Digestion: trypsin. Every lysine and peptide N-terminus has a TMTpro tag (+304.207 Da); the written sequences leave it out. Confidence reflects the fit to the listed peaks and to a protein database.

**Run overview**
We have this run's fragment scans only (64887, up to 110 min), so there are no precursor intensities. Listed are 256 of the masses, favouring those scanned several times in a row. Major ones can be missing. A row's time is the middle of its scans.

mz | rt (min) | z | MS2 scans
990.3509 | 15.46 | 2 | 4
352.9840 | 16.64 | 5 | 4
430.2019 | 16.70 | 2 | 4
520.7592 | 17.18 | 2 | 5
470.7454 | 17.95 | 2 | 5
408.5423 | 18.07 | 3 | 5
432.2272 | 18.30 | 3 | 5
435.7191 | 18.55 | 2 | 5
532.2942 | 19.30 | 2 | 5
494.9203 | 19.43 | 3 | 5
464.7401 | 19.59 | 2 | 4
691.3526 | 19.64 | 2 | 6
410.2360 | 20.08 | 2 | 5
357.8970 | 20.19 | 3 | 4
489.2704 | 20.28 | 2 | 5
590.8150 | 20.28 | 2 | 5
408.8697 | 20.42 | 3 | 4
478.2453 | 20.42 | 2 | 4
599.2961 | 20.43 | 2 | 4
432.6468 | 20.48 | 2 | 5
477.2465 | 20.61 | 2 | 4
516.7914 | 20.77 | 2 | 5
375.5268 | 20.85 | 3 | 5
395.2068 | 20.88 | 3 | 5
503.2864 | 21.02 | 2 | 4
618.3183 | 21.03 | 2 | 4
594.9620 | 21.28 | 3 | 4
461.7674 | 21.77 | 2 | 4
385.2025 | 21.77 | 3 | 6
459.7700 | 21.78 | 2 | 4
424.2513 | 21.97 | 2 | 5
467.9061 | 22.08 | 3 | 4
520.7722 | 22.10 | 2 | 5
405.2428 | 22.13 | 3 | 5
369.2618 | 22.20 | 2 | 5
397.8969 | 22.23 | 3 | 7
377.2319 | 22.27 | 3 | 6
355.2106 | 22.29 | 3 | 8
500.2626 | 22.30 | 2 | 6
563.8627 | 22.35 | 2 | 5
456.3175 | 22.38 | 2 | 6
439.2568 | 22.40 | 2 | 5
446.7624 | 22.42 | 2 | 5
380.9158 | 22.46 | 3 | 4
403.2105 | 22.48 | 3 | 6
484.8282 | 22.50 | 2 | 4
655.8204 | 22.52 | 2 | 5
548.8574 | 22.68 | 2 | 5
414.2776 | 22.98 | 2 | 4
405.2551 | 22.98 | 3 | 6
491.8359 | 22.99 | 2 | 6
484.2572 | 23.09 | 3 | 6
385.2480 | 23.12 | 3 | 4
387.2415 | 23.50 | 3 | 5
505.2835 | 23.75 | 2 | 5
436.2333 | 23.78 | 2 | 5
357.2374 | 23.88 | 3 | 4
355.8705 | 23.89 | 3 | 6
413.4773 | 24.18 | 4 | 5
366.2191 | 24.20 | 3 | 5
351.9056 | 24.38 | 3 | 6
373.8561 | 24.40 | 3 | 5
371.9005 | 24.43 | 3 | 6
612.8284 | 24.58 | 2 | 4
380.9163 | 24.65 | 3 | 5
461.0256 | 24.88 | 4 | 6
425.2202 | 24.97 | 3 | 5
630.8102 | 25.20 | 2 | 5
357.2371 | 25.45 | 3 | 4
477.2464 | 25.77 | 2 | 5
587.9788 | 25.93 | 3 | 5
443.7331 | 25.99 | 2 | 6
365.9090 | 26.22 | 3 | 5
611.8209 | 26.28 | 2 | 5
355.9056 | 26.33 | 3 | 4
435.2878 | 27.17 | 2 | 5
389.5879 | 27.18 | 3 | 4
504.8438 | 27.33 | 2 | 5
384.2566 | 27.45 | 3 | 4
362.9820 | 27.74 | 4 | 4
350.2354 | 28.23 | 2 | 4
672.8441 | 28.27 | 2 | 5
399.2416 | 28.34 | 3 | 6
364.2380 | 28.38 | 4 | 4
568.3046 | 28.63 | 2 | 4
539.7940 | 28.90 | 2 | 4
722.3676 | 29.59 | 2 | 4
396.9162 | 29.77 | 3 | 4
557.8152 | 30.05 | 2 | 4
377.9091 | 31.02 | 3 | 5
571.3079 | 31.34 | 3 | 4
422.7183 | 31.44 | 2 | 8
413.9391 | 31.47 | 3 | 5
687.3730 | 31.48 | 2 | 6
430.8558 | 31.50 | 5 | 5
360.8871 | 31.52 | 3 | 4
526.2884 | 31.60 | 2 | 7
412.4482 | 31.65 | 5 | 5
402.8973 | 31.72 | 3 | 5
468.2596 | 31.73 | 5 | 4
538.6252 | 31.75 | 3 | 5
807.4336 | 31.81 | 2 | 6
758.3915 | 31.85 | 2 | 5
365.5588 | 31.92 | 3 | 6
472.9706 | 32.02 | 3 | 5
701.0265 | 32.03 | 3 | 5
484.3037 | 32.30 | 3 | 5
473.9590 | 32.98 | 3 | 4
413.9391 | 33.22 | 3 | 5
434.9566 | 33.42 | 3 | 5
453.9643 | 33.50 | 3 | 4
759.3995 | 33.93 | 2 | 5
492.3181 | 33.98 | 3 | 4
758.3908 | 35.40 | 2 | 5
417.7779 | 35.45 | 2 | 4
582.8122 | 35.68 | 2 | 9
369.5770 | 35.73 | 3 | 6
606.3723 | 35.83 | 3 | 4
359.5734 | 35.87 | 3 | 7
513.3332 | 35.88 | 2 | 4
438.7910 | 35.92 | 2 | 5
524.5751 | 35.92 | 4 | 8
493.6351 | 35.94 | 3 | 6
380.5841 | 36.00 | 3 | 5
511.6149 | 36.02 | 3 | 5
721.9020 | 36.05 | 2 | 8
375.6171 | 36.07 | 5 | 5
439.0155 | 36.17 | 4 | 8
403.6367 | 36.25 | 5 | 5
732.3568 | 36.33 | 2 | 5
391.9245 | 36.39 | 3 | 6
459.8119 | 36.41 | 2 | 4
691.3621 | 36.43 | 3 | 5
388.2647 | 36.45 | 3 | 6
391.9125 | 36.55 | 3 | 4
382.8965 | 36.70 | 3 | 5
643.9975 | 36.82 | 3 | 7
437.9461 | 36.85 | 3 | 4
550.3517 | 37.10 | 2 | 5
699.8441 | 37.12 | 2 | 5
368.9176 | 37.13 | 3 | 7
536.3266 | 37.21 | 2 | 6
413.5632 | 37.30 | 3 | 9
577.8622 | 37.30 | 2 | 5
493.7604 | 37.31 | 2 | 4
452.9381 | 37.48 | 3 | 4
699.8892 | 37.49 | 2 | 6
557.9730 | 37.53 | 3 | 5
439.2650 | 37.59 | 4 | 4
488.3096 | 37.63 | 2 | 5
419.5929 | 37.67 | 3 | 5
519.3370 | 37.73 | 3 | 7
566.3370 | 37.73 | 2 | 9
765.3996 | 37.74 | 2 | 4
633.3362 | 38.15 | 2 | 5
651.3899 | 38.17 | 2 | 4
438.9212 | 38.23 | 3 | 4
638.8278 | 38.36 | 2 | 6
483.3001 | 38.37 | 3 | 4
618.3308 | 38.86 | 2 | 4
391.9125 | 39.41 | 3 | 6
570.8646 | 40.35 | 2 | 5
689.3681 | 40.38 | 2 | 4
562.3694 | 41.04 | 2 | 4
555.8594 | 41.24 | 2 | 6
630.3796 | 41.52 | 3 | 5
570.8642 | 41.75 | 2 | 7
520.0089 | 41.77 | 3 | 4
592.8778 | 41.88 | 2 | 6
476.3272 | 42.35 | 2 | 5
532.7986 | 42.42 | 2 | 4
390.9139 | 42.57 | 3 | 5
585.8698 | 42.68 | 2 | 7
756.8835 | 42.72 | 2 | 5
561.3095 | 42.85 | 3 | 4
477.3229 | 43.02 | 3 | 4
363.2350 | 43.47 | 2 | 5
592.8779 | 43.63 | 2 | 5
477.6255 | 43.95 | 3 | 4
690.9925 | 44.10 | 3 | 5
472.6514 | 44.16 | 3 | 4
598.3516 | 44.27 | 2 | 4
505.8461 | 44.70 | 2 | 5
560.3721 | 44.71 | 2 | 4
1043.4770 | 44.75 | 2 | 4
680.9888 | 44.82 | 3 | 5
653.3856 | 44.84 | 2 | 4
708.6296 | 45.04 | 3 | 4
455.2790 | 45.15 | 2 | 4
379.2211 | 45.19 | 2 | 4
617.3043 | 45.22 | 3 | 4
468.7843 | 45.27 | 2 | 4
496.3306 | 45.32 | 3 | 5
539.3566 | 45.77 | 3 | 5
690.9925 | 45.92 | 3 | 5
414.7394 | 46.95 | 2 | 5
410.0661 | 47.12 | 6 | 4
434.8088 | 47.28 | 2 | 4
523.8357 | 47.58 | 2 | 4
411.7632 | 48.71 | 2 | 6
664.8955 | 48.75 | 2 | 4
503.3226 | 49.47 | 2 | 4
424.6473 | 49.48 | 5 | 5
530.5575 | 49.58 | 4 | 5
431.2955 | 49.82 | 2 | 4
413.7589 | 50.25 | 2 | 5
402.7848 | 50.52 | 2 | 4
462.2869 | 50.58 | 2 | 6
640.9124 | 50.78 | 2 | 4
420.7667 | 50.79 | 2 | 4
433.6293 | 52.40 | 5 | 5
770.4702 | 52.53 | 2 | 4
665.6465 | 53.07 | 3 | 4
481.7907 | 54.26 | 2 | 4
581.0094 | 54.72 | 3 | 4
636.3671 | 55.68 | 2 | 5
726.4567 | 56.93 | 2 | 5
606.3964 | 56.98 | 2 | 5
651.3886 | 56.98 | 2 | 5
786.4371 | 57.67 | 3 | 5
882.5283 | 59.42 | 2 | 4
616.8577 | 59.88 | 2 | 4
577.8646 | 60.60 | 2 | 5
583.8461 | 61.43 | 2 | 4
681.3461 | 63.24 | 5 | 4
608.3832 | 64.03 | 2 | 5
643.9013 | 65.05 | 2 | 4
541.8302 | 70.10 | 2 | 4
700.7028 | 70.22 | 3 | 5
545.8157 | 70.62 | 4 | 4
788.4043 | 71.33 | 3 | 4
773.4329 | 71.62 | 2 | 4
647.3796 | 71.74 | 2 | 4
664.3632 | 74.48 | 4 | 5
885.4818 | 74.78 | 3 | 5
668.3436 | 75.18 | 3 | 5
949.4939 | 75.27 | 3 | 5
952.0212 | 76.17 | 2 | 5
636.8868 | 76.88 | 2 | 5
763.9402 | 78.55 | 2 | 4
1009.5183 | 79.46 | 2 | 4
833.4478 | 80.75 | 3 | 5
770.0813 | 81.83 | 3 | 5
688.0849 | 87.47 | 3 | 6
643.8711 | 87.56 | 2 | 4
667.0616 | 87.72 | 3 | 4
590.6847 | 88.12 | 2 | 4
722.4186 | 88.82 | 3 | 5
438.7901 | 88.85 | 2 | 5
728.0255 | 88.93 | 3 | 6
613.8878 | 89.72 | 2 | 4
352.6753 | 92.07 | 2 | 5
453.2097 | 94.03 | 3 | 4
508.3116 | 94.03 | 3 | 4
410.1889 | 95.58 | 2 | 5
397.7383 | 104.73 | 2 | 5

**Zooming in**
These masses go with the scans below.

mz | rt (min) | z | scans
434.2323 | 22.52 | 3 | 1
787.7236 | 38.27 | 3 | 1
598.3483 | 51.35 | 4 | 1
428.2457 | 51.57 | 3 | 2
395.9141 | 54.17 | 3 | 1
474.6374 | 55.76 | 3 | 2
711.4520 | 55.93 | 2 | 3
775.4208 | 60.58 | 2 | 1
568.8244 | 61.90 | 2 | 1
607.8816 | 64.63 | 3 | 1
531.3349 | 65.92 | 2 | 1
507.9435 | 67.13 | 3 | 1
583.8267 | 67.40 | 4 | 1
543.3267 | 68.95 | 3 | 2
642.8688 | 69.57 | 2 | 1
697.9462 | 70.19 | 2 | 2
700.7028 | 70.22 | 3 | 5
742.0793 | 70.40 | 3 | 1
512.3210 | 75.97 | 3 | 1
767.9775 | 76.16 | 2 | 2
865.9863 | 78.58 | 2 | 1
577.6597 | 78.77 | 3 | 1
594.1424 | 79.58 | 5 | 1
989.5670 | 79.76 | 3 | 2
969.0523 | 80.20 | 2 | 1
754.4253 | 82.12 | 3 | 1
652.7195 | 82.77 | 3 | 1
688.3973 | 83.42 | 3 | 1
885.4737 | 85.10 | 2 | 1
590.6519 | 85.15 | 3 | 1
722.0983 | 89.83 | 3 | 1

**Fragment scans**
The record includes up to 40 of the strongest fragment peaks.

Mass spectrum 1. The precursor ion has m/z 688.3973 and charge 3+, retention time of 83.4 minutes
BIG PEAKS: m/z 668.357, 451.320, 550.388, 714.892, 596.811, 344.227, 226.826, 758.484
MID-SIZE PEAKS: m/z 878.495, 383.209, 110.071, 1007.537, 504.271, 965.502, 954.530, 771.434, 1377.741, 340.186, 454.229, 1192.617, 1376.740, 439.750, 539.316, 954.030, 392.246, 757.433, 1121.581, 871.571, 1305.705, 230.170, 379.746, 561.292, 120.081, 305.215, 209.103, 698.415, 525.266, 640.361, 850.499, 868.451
Leading candidate: SFEPLENALAHVK (confidence 99%)
Matched peaks: immonium H at 110.071 | immonium F at 120.081 | internal-AH at 209.103 | intact tag at 305.215 | internal-EPL at 340.186 | y3++ at 344.227 | y4++ at 379.746 | b1 at 392.246 | y1 at 451.320 | internal-PLEN at 454.229 | internal-PLENA at 525.266 | b2 at 539.316 | y2 at 550.388 | a3 at 640.361 | b3 at 668.357 | y10++ at 698.415 | y4 at 758.484 | a5 at 850.499 | y5 at 871.571 | b5 at 878.495 | b6 at 1007.537 | b7 at 1121.581 | b8 at 1192.617 | b9 at 1305.705 | b10 at 1376.740 | b10 isotope at 1377.741

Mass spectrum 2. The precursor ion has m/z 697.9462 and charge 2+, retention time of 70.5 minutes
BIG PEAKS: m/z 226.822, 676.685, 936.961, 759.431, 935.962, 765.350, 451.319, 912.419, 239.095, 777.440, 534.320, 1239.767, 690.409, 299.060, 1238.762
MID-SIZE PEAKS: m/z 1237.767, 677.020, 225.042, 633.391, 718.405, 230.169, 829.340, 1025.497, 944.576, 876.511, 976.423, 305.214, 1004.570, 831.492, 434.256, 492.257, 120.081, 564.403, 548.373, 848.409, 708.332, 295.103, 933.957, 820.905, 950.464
Leading candidate: not identified
Part of the spectrum fits: TAGVGSVQLFGSEYAM(ox)R (3+, m/z 698.36): b3 at 534.320 | b4 at 633.391 | b5 at 690.409 | b6 at 777.440 | b7 at 876.511 | y8 at 976.423 | b8 at 1004.570

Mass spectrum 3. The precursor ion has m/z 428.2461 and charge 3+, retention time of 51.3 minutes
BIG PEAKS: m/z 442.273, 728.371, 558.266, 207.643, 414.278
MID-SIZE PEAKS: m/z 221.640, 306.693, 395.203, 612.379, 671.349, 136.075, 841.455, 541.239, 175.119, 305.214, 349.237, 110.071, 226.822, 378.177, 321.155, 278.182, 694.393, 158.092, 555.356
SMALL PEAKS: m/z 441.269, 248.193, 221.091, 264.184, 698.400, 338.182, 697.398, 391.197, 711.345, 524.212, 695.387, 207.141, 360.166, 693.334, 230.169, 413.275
Leading candidate: HLGIYGYR (confidence 99%)
Matched peaks: immonium H at 110.071 | immonium Y at 136.075 | y1-NH3 at 158.092 | y1 at 175.119 | internal-YG at 221.091 | b1++ at 221.640 | b2++ at 278.182 | intact tag at 305.214 | b3++ at 306.693 | y2-NH3 at 321.155 | y2 at 338.182 | y3-NH3 at 378.177 | internal-GIYG at 391.197 | y3 at 395.203 | a1 at 414.278 | b1 at 442.273 | y4-NH3 at 541.239 | b2 at 555.356 | y4 at 558.266 | b3 at 612.379 | y5 at 671.349 | y6-NH3 at 711.345 | y6 at 728.371 | y7 at 841.455

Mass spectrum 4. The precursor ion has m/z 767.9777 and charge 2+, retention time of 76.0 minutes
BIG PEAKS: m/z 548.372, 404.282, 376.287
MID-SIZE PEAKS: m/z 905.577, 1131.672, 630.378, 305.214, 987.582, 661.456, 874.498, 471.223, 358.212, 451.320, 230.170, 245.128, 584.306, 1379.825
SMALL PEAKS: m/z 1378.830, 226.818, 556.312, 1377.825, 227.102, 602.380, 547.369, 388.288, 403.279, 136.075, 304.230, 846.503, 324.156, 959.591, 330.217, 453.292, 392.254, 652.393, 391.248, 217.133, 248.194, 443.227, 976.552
Leading candidate: VPEPFIPK (confidence 99%)
Matched peaks: internal-PF-CO at 217.133 | internal-PE at 227.102 | internal-PF at 245.128 | intact tag at 305.214 | internal-PEP at 324.156 | internal-PFI at 358.212 | a1 at 376.287 | b1 at 404.282 | y1 at 451.320 | y5++ at 453.292 | internal-PEPF at 471.223 | y2 at 548.372 | internal-PEPFI at 584.306 | a3 at 602.380 | b3 at 630.378 | y3 at 661.456 | a5 at 846.503 | b5 at 874.498 | y5 at 905.577 | a6 at 959.591 | b6 at 987.582 | y7 at 1131.672

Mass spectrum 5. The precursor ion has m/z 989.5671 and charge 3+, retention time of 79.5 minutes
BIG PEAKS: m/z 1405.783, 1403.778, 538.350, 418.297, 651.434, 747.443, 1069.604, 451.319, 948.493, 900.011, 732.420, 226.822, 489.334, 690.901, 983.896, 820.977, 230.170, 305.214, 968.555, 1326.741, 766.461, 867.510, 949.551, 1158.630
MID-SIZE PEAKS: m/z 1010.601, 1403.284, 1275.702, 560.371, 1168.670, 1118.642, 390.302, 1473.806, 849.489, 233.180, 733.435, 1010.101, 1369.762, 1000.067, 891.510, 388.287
Leading candidate: LAAGDTDKLFGTVTTTDISK (confidence 99%)
Matched peaks: intact tag at 305.214 | a1 at 390.302 | b1 at 418.297 | y1 at 451.319 | b2 at 489.334 | y2 at 538.350 | b3 at 560.371 | y3 at 651.434 | b8++ at 690.901 | b5 at 732.420 | b9++ at 747.443 | y4 at 766.461 | b10++ at 820.977 | b11++ at 849.489 | y5 at 867.510 | b12++ at 900.011 | b7 at 948.493 | b13++ at 949.551 | y6 at 968.555 | p-NH3+++ at 983.896 | b14++ at 1000.067 | y13++ at 1010.101 | y13++ isotope at 1010.601 | y7 at 1069.604 | b17++ at 1158.630 | y8 at 1168.670 | y10 at 1326.741 | y11 at 1473.806

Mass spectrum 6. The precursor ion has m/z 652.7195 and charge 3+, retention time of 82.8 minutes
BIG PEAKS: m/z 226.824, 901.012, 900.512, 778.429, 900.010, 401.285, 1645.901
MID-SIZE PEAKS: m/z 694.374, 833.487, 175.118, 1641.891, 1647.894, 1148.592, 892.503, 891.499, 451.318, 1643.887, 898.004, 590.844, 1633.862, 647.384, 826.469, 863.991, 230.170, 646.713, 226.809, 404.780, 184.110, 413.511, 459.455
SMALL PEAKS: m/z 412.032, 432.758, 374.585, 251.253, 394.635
Leading candidate: AKGEEGLFDLLR (confidence 80%)
Matched peaks: y1 at 175.118 | y3 at 401.285 | b2++ at 404.780 | b6++ at 590.844 | p-H2O+++ at 646.713 | b7++ at 647.384 | b9++ at 778.429 | y7 at 833.487 | y10 at 1148.592

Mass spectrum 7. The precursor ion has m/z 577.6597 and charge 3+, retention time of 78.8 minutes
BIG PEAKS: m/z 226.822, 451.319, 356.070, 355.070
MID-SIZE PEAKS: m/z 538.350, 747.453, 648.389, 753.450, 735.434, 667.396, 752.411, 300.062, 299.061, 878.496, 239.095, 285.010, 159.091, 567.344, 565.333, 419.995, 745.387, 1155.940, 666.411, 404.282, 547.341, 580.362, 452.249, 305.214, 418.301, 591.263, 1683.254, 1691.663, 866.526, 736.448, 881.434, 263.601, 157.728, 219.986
Leading candidate: LETVMWESK (confidence 99%)
Matched peaks: immonium W at 159.091 | intact tag at 305.214 | b1 at 418.301 | y1 at 451.319 | y2 at 538.350 | b2 at 547.341 | b3 at 648.389 | y3 at 667.396 | b4 at 747.453 | b5 at 878.496

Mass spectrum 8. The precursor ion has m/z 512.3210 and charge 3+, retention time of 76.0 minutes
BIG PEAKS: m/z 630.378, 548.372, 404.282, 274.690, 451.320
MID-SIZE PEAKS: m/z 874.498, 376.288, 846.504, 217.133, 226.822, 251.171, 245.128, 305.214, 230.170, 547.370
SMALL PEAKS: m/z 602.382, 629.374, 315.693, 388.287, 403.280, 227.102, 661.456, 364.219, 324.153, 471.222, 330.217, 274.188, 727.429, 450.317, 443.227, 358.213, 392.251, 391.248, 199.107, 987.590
The same neutral mass as scan 4, in a different charge state and at about the same time. The peaks in common include scan 4's b1, b3, b5, b6, y1, y2 and y3.
Leading candidate: VPEPFIPK (confidence 99%)
Matched peaks: internal-PE-CO at 199.107 | internal-PF-CO at 217.133 | internal-PE at 227.102 | internal-PF at 245.128 | y2++ at 274.690 | intact tag at 305.214 | internal-PEP at 324.153 | internal-PFI at 358.213 | a1 at 376.288 | b1 at 404.282 | y1 at 451.320 | internal-PEPF at 471.222 | y2 at 548.372 | a3 at 602.382 | b3 at 630.378 | y3 at 661.456 | b4 at 727.429 | a5 at 846.504 | b5 at 874.498 | b6 at 987.590

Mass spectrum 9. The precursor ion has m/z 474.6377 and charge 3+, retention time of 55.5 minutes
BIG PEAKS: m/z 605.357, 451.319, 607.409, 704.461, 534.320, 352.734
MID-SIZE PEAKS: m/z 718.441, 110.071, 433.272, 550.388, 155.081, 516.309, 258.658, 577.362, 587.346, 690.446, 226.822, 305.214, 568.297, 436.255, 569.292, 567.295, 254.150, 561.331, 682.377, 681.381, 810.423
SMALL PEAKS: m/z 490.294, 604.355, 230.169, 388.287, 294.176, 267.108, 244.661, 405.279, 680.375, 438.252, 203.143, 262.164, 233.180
Leading candidate: QTAIPGVK (confidence 99%)
Matched peaks: internal-PG at 155.081 | internal-PGV at 254.150 | intact tag at 305.214 | y4++ at 352.734 | a1 at 405.279 | b1 at 433.272 | y1 at 451.319 | b2-H2O at 516.309 | b2 at 534.320 | y2 at 550.388 | a3 at 577.362 | b3-H2O at 587.346 | b3 at 605.357 | y3 at 607.409 | a4 at 690.446 | y4 at 704.461 | b4 at 718.441

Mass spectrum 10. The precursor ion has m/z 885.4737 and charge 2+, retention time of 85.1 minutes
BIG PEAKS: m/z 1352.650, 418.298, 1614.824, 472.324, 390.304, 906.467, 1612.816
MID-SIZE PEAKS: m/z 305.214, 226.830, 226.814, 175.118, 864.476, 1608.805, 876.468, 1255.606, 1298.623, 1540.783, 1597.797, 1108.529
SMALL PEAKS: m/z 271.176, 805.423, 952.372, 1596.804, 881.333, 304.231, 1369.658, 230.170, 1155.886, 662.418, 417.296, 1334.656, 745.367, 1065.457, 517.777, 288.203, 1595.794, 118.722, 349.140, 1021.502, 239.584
Leading candidate: LPFSDTSMDAIIR (confidence 99%)
Matched peaks: y1 at 175.118 | y2-NH3 at 271.176 | y2 at 288.203 | intact tag at 305.214 | a1 at 390.304 | b1 at 418.298 | y4 at 472.324 | b3 at 662.418 | y7 at 805.423 | b5 at 864.476 | p-H2O++ at 876.468 | y8 at 906.467 | y9 at 1021.502 | y10 at 1108.529 | y11 at 1255.606 | b9 at 1298.623 | y12 at 1352.650 | b10 at 1369.658

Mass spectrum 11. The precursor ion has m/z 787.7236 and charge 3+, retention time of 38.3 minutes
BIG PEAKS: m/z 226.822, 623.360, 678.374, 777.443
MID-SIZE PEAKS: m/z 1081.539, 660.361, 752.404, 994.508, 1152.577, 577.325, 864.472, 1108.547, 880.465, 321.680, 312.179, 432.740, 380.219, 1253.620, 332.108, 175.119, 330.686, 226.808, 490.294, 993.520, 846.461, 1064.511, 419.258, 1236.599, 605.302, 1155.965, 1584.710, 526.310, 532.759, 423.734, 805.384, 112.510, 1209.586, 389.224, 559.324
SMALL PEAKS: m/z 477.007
Leading candidate: NASTVSEDTASNQEPTLHR (confidence 99%)
Matched peaks: y1 at 175.119 | y2 at 312.179 | internal-SED at 332.108 | b1 at 419.258 | b2 at 490.294 | y4 at 526.310 | y9-NH3++ at 532.759 | b3 at 577.325 | y5 at 623.360 | b4-H2O at 660.361 | b4 at 678.374 | y6 at 752.404 | b5 at 777.443 | b6-H2O at 846.461 | b6 at 864.472 | y7 at 880.465 | b7 at 993.520 | y8 at 994.508 | y9-NH3 at 1064.511 | y9 at 1081.539 | b8 at 1108.547 | y10 at 1152.577 | b9 at 1209.586 | y11-NH3 at 1236.599 | y11 at 1253.620 | y14 at 1584.710

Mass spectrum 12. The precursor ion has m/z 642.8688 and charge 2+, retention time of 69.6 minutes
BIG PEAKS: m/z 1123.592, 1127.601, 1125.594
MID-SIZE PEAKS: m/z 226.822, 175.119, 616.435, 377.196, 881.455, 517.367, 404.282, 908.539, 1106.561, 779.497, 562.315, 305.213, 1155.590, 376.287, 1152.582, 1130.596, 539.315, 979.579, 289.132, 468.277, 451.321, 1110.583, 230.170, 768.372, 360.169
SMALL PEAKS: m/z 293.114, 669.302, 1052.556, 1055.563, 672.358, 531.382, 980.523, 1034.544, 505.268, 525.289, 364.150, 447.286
Leading candidate: VLVYEAMR (confidence 99%)
Matched peaks: y1 at 175.119 | y2-NH3 at 289.132 | intact tag at 305.213 | y3-NH3 at 360.169 | internal-YEA at 364.150 | a1 at 376.287 | y3 at 377.196 | b1 at 404.282 | internal-LVYE at 505.268 | b2 at 517.367 | b3 at 616.435 | y5 at 669.302 | y6 at 768.372 | b4 at 779.497 | y7 at 881.455 | b5 at 908.539 | b6 at 979.579

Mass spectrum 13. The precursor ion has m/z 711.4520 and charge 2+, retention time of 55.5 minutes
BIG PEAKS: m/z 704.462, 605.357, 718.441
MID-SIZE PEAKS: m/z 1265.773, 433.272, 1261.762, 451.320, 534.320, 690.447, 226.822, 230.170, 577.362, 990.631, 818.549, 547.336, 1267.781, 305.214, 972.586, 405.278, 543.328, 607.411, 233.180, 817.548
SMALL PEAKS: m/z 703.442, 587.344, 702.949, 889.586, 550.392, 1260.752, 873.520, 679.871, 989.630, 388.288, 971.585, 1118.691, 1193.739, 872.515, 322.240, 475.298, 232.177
Same neutral mass as scan 9, at another charge and at about the same time. Shared peaks include that scan's b1, b2, b3, b4, y1, y2, y3 and y4.
Leading candidate: QTAIPGVK (confidence 99%)
Matched peaks: intact tag at 305.214 | a1 at 405.278 | b1 at 433.272 | y1 at 451.320 | b2 at 534.320 | y2 at 550.392 | a3 at 577.362 | b3-H2O at 587.344 | b3 at 605.357 | y3 at 607.411 | a4 at 690.447 | y4 at 704.462 | b4 at 718.441 | y5 at 817.548 | b6 at 872.515 | b7 at 971.585 | y7 at 989.630

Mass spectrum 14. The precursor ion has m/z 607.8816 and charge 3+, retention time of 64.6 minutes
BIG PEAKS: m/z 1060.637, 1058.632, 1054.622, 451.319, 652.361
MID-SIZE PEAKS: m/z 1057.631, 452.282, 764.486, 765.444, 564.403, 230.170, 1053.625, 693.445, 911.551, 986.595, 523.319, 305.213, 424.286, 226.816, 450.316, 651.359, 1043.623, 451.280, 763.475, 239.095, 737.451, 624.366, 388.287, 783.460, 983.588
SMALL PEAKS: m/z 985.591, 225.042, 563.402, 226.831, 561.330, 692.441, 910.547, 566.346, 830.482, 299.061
Leading candidate: unidentified

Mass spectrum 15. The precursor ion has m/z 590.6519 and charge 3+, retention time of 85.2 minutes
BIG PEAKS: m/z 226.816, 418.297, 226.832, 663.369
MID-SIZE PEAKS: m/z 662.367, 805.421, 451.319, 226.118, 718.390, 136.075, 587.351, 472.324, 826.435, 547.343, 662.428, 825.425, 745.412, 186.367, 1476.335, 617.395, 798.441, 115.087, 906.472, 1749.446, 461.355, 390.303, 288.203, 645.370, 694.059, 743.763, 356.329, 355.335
Same neutral mass as scan 10, at another charge and at about the same time. Recurring here: that scan's b1, y2, y4, y7 and y8.
Leading candidate: LPFSDTSMDAIIR (confidence 99%)
Matched peaks: y2 at 288.203 | a1 at 390.303 | b1 at 418.297 | y4 at 472.324 | y5 at 587.351 | y6 at 718.390 | y7 at 805.421 | y8 at 906.472

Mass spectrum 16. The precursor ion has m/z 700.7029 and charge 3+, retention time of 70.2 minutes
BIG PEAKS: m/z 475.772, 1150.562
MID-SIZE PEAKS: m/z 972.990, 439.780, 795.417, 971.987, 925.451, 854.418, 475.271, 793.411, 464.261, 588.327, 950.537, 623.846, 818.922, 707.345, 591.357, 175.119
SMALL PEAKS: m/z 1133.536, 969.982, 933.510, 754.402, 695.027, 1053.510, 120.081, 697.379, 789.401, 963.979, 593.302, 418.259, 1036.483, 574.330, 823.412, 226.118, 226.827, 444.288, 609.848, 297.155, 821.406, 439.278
Leading candidate: RFLNDPQAFNEAFAR (confidence 99%)
Matched peaks: immonium F at 120.081 | y1 at 175.119 | internal-PQ at 226.118 | y5++ at 297.155 | b4++ at 418.259 | y4 at 464.261 | b5++ at 475.772 | b7++ at 588.327 | b2-NH3 at 591.357 | y5 at 593.302 | b8++ at 623.846 | p-NH3+++ at 695.027 | b9++ at 697.379 | y6 at 707.345 | b10++ at 754.402 | b11++ at 818.922 | y7 at 854.418 | y8 at 925.451 | b5-NH3 at 933.510 | b5 at 950.537 | y9-NH3 at 1036.483 | y9 at 1053.510 | y10-NH3 at 1133.536 | y10 at 1150.562

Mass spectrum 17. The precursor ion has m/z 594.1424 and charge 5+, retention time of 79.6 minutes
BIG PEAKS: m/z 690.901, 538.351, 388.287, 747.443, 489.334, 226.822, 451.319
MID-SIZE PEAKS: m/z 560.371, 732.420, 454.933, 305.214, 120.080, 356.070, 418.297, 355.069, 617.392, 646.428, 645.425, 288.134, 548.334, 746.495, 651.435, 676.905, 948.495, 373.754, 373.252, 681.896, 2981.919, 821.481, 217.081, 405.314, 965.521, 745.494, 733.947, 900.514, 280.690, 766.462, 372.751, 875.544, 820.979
Same neutral mass as scan 5, at another charge and at about the same time. Recurring here: that scan's b7, b8++, b9++, b10++, y1, y2, y3 and y4.
Leading candidate: LAAGDTDKLFGTVTTTDISK (confidence 99%)
Matched peaks: immonium F at 120.080 | internal-DT at 217.081 | intact tag at 305.214 | b1 at 418.297 | y1 at 451.319 | b2 at 489.334 | y2 at 538.351 | internal-DK at 548.334 | b3 at 560.371 | b4 at 617.392 | y3 at 651.435 | b8-H2O++ at 681.896 | b8++ at 690.901 | b5 at 732.420 | b9++ at 747.443 | y4 at 766.462 | b10++ at 820.979 | b10++ isotope at 821.481 | b7 at 948.495

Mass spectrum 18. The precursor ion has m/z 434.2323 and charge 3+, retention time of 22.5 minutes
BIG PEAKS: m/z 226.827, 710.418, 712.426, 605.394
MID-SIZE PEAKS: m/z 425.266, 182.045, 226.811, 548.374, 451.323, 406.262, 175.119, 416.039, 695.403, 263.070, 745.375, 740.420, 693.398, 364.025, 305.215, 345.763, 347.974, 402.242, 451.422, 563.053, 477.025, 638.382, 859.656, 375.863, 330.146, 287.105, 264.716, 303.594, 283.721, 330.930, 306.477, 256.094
Leading candidate: unidentified

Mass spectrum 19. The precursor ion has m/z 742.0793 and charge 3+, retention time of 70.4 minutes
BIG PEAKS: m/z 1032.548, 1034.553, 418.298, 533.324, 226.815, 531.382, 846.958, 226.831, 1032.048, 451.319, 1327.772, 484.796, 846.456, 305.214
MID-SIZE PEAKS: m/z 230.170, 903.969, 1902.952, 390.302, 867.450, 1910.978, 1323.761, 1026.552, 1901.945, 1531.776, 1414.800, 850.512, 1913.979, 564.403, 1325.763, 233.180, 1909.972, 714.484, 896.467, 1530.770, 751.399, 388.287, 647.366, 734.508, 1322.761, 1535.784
Leading candidate: IN(deam)NYGFIETPYRK (confidence 99%)
Matched peaks: intact tag at 305.214 | a1 at 390.302 | b1 at 418.298 | y1 at 451.319 | y5++ at 484.796 | b2 at 533.324 | b3 at 647.366 | y11++ at 846.456 | y11++ isotope at 846.958 | y4-NH3 at 850.512 | b5 at 867.450 | y12++ at 903.969 | y9 at 1414.800

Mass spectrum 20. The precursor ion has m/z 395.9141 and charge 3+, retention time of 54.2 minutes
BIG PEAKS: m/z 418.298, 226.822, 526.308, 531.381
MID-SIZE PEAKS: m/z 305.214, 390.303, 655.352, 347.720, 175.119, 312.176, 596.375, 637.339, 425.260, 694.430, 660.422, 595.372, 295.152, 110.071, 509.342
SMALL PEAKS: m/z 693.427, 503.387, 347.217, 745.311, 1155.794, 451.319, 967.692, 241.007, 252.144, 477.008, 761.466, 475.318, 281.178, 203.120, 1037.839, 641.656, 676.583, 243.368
Leading candidate: LIETLHR (confidence 99%)
Matched peaks: immonium H at 110.071 | y1 at 175.119 | y2-NH3 at 295.152 | intact tag at 305.214 | y2 at 312.176 | a1 at 390.303 | b1 at 418.298 | y3 at 425.260 | a2 at 503.387 | y4 at 526.308 | b2 at 531.381 | y5-H2O at 637.339 | y5 at 655.352 | b3 at 660.422 | b4 at 761.466

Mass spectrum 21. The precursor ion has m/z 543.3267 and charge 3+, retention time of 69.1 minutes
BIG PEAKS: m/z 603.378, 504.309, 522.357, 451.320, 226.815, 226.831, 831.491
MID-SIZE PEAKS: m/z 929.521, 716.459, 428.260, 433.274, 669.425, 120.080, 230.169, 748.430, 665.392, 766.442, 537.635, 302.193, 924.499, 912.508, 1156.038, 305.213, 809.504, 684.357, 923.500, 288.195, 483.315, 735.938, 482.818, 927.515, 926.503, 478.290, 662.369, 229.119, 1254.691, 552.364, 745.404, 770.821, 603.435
Leading candidate: QAVLDQFAK (confidence 99%)
Matched peaks: immonium F at 120.080 | internal-LD at 229.119 | intact tag at 305.213 | b1 at 433.274 | y1 at 451.320 | b2 at 504.309 | y2 at 522.357 | b3 at 603.378 | y3 at 669.425 | b4 at 716.459 | b5 at 831.491 | y5 at 912.508

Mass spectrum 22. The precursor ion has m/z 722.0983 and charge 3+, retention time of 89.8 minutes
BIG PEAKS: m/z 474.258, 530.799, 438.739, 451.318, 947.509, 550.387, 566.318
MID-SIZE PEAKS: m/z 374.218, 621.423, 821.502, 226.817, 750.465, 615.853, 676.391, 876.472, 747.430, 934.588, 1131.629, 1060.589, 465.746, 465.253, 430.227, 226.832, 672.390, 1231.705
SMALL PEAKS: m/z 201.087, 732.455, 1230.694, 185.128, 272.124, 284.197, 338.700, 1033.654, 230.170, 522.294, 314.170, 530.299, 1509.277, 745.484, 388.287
Leading candidate: LGSNAEALAVIAEAVK (confidence 99%)
Matched peaks: internal-AL at 185.128 | internal-AE at 201.087 | internal-AEA at 272.124 | internal-LAV at 284.197 | internal-EAL at 314.170 | y1 at 451.318 | y2 at 550.387 | y3 at 621.423 | b4 at 676.391 | y4-H2O at 732.455 | b5 at 747.430 | y4 at 750.465 | y5 at 821.502 | b6 at 876.472 | y6 at 934.588 | b7 at 947.509 | y7 at 1033.654 | b8 at 1060.589 | b9 at 1131.629 | b10 at 1230.694 | b10 isotope at 1231.705

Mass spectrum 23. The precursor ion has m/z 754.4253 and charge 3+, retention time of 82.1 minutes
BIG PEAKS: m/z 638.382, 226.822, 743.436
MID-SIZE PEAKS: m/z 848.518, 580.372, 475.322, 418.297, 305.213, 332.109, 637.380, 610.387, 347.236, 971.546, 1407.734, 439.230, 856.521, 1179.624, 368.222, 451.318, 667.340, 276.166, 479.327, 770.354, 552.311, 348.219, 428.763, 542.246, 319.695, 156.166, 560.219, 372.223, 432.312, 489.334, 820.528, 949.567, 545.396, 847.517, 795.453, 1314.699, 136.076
Leading candidate: unidentified

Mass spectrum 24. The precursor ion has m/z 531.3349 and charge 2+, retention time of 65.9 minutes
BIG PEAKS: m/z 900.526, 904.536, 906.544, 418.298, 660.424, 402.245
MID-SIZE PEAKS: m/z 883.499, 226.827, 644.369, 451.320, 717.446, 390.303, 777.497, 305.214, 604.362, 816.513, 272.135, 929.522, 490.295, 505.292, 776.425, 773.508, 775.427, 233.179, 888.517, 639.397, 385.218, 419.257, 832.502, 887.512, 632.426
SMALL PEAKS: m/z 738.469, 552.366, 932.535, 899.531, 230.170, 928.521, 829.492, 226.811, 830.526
Leading candidate: ILELGGR (confidence 50%)
Matched peaks: y3-NH3 at 272.135 | intact tag at 305.214 | y4-NH3 at 385.218 | a1 at 390.303 | y4 at 402.245 | b1 at 418.298 | a3 at 632.426 | y6 at 644.369 | b3 at 660.424 | b4 at 773.508 | b5 at 830.526

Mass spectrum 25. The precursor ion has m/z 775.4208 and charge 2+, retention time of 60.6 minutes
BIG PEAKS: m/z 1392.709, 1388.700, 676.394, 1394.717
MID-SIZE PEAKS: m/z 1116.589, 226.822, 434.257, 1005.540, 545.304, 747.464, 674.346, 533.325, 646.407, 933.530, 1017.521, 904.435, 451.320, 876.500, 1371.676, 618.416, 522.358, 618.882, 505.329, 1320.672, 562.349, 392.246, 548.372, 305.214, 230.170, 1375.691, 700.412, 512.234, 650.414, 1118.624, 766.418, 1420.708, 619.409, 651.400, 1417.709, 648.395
Leading candidate: EVLTEELQER (confidence 99%)
Matched peaks: intact tag at 305.214 | b1 at 434.257 | a2 at 505.329 | b2 at 533.325 | y4 at 545.304 | a3 at 618.416 | b3 at 646.407 | y5 at 674.346 | p-H2O++ at 766.418 | b5 at 876.500 | y7 at 904.435 | b6 at 1005.540 | y8 at 1017.521 | y9 at 1116.589 | b7 at 1118.624

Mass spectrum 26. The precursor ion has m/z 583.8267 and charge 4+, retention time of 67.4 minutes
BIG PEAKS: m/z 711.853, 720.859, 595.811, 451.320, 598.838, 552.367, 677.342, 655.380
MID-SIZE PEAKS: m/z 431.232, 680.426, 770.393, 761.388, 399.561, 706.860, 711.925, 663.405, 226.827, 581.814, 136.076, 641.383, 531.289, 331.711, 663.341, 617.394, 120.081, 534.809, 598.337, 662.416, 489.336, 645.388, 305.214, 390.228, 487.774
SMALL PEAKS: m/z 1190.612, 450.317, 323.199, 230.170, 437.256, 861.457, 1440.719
Leading candidate: RMPGDLSEYSVIQTK (confidence 99%)
Matched peaks: immonium Y at 136.076 | intact tag at 305.214 | y3-H2O++ at 331.711 | b5++ at 431.232 | y1 at 451.320 | b6++ at 487.774 | b7++ at 531.289 | y2 at 552.367 | b8++ at 595.811 | y3-H2O at 662.416 | y3-NH3 at 663.405 | b9++ at 677.342 | y3 at 680.426 | b10-H2O++ at 711.853 | b10++ at 720.859 | b11-H2O++ at 761.388 | b11++ at 770.393 | b5 at 861.457 | b8 at 1190.612 | b10 at 1440.719

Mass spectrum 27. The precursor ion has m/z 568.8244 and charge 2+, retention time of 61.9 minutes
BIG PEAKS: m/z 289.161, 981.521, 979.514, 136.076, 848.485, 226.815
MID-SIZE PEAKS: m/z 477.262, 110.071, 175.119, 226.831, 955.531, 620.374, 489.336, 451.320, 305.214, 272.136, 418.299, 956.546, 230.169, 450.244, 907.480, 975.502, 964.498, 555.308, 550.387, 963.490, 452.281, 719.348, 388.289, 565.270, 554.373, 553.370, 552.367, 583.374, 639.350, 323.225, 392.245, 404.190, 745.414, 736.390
Leading candidate: LAMLDNR (confidence 98%)
Matched peaks: y1 at 175.119 | y2-NH3 at 272.136 | y2 at 289.161 | intact tag at 305.214 | y3 at 404.190 | b1 at 418.299 | b2 at 489.336 | b3 at 620.374 | y6 at 719.348 | b5 at 848.485

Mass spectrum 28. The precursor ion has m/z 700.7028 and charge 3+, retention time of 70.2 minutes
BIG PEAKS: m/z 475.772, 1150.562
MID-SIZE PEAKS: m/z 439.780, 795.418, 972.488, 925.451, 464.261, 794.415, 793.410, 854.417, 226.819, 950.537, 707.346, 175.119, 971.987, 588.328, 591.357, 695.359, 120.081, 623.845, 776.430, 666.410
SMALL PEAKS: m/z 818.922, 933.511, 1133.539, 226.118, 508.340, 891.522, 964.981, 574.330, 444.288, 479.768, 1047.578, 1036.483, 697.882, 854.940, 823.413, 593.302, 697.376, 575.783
The same precursor as scan 16 and at about the same time. Recurring here: that scan's b11++, y1, y4, y5, y6, y7, y8 and y10.
Leading candidate: RFLNDPQAFNEAFAR (confidence 99%)
Matched peaks: immonium F at 120.081 | y1 at 175.119 | internal-PQ at 226.118 | y4 at 464.261 | b5++ at 475.772 | y10++ at 575.783 | b7++ at 588.328 | b2-NH3 at 591.357 | y5 at 593.302 | b8++ at 623.845 | b9++ at 697.376 | b9++ isotope at 697.882 | y6 at 707.346 | b11++ at 818.922 | y7 at 854.417 | y8 at 925.451 | b5-NH3 at 933.511 | b5 at 950.537 | y9-NH3 at 1036.483 | y10-NH3 at 1133.539 | y10 at 1150.562
Probably co-isolated: VWEGVTAYPQSAGK (3+, m/z 701.06): y2 at 508.340 | y4 at 666.410 | b4 at 776.430 | y6 at 891.522 | b7 at 1047.578

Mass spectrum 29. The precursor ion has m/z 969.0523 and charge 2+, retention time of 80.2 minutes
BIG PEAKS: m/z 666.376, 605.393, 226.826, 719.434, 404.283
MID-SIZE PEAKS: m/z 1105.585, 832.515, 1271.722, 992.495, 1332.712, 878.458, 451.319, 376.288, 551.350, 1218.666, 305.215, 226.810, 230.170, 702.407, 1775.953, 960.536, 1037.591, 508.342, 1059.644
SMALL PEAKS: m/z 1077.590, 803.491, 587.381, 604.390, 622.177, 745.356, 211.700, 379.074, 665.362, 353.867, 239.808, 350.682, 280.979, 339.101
Leading candidate: VFDPDNIINPGK (confidence 99%)
Matched peaks: intact tag at 305.215 | a1 at 376.288 | b1 at 404.283 | y1 at 451.319 | y2 at 508.342 | b2 at 551.350 | y3-H2O at 587.381 | y3 at 605.393 | b3 at 666.376 | y4-NH3 at 702.407 | y4 at 719.434 | y5 at 832.515 | b5 at 878.458 | p-NH3++ at 960.536 | b6 at 992.495 | y7 at 1059.644 | a7 at 1077.590 | b7 at 1105.585 | b8 at 1218.666 | y9 at 1271.722 | b9 at 1332.712

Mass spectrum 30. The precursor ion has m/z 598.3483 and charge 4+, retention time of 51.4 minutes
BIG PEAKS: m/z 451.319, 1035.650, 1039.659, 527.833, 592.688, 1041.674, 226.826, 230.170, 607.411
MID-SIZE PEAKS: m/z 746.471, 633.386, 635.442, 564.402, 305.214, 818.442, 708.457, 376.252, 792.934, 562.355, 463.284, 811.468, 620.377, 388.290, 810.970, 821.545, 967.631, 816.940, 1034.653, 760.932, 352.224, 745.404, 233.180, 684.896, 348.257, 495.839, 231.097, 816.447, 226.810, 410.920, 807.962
Leading candidate: none found

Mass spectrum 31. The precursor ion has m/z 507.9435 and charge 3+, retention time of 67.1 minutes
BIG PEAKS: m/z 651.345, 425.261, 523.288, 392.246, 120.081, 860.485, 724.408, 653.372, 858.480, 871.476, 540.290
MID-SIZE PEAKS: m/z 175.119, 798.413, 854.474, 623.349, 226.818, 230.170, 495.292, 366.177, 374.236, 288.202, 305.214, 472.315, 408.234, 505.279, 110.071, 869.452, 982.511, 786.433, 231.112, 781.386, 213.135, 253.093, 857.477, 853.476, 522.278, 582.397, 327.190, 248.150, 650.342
Leading candidate: SMQFALDHLR (confidence 99%)
Matched peaks: immonium H at 110.071 | immonium F at 120.081 | y1 at 175.119 | y3++ at 213.135 | internal-DH at 253.093 | y2 at 288.202 | intact tag at 305.214 | y5++ at 327.190 | internal-LDH at 366.177 | b1 at 392.246 | y3-NH3 at 408.234 | y3 at 425.261 | a2 at 495.292 | b2-H2O at 505.279 | y4-H2O at 522.278 | b2 at 523.288 | y4 at 540.290 | a3 at 623.349 | b3 at 651.345 | y5 at 653.372 | y6 at 724.408 | b4-NH3 at 781.386 | b4 at 798.413 | b5 at 869.452 | y7 at 871.476 | y8-NH3 at 982.511

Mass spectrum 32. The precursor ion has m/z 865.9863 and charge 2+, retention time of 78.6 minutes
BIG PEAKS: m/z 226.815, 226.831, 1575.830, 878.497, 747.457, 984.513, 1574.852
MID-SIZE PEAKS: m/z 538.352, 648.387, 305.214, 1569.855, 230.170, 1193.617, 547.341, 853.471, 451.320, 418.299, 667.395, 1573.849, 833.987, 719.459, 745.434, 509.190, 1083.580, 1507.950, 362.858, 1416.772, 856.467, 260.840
Same neutral mass as scan 7, in a different charge state and at about the same time. Recurring here: that scan's b1, b2, b3, b4, b5, y1, y2 and y3.
Leading candidate: LETVMWESK (confidence 99%)
Matched peaks: intact tag at 305.214 | b1 at 418.299 | y1 at 451.320 | y2 at 538.352 | b2 at 547.341 | b3 at 648.387 | y3 at 667.395 | a4 at 719.459 | b4 at 747.457 | y4 at 853.471 | b5 at 878.497 | y5 at 984.513 | y6 at 1083.580 | b7 at 1193.617

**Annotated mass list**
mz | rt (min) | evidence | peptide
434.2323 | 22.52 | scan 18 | unassigned
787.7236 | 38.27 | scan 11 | NASTVSEDTASNQEPTLHR
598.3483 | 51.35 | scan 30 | unassigned
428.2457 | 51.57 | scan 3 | HLGIYGYR
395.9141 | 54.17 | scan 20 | LIETLHR
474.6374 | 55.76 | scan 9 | QTAIPGVK
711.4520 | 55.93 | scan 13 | QTAIPGVK
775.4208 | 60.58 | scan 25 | EVLTEELQER
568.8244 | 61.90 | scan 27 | LAMLDNR
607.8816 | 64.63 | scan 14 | unassigned
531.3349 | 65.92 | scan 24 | ILELGGR (only a guess)
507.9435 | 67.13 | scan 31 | SMQFALDHLR
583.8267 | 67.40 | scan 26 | RMPGDLSEYSVIQTK
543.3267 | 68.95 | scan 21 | QAVLDQFAK
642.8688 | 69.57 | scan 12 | VLVYEAMR
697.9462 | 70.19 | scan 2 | unassigned
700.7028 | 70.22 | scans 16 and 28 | RFLNDPQAFNEAFAR
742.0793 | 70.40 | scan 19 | IN(deam)NYGFIETPYRK
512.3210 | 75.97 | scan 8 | VPEPFIPK
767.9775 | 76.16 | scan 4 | VPEPFIPK
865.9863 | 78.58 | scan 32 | LETVMWESK
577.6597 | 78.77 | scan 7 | LETVMWESK
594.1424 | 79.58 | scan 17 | LAAGDTDKLFGTVTTTDISK
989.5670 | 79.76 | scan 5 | LAAGDTDKLFGTVTTTDISK
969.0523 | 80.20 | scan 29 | VFDPDNIINPGK
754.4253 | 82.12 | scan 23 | unassigned
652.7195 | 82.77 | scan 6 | AKGEEGLFDLLR (uncertain)
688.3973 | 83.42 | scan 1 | SFEPLENALAHVK
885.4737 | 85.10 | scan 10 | LPFSDTSMDAIIR
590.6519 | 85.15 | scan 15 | LPFSDTSMDAIIR
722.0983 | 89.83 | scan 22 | LGSNAEALAVIAEAVK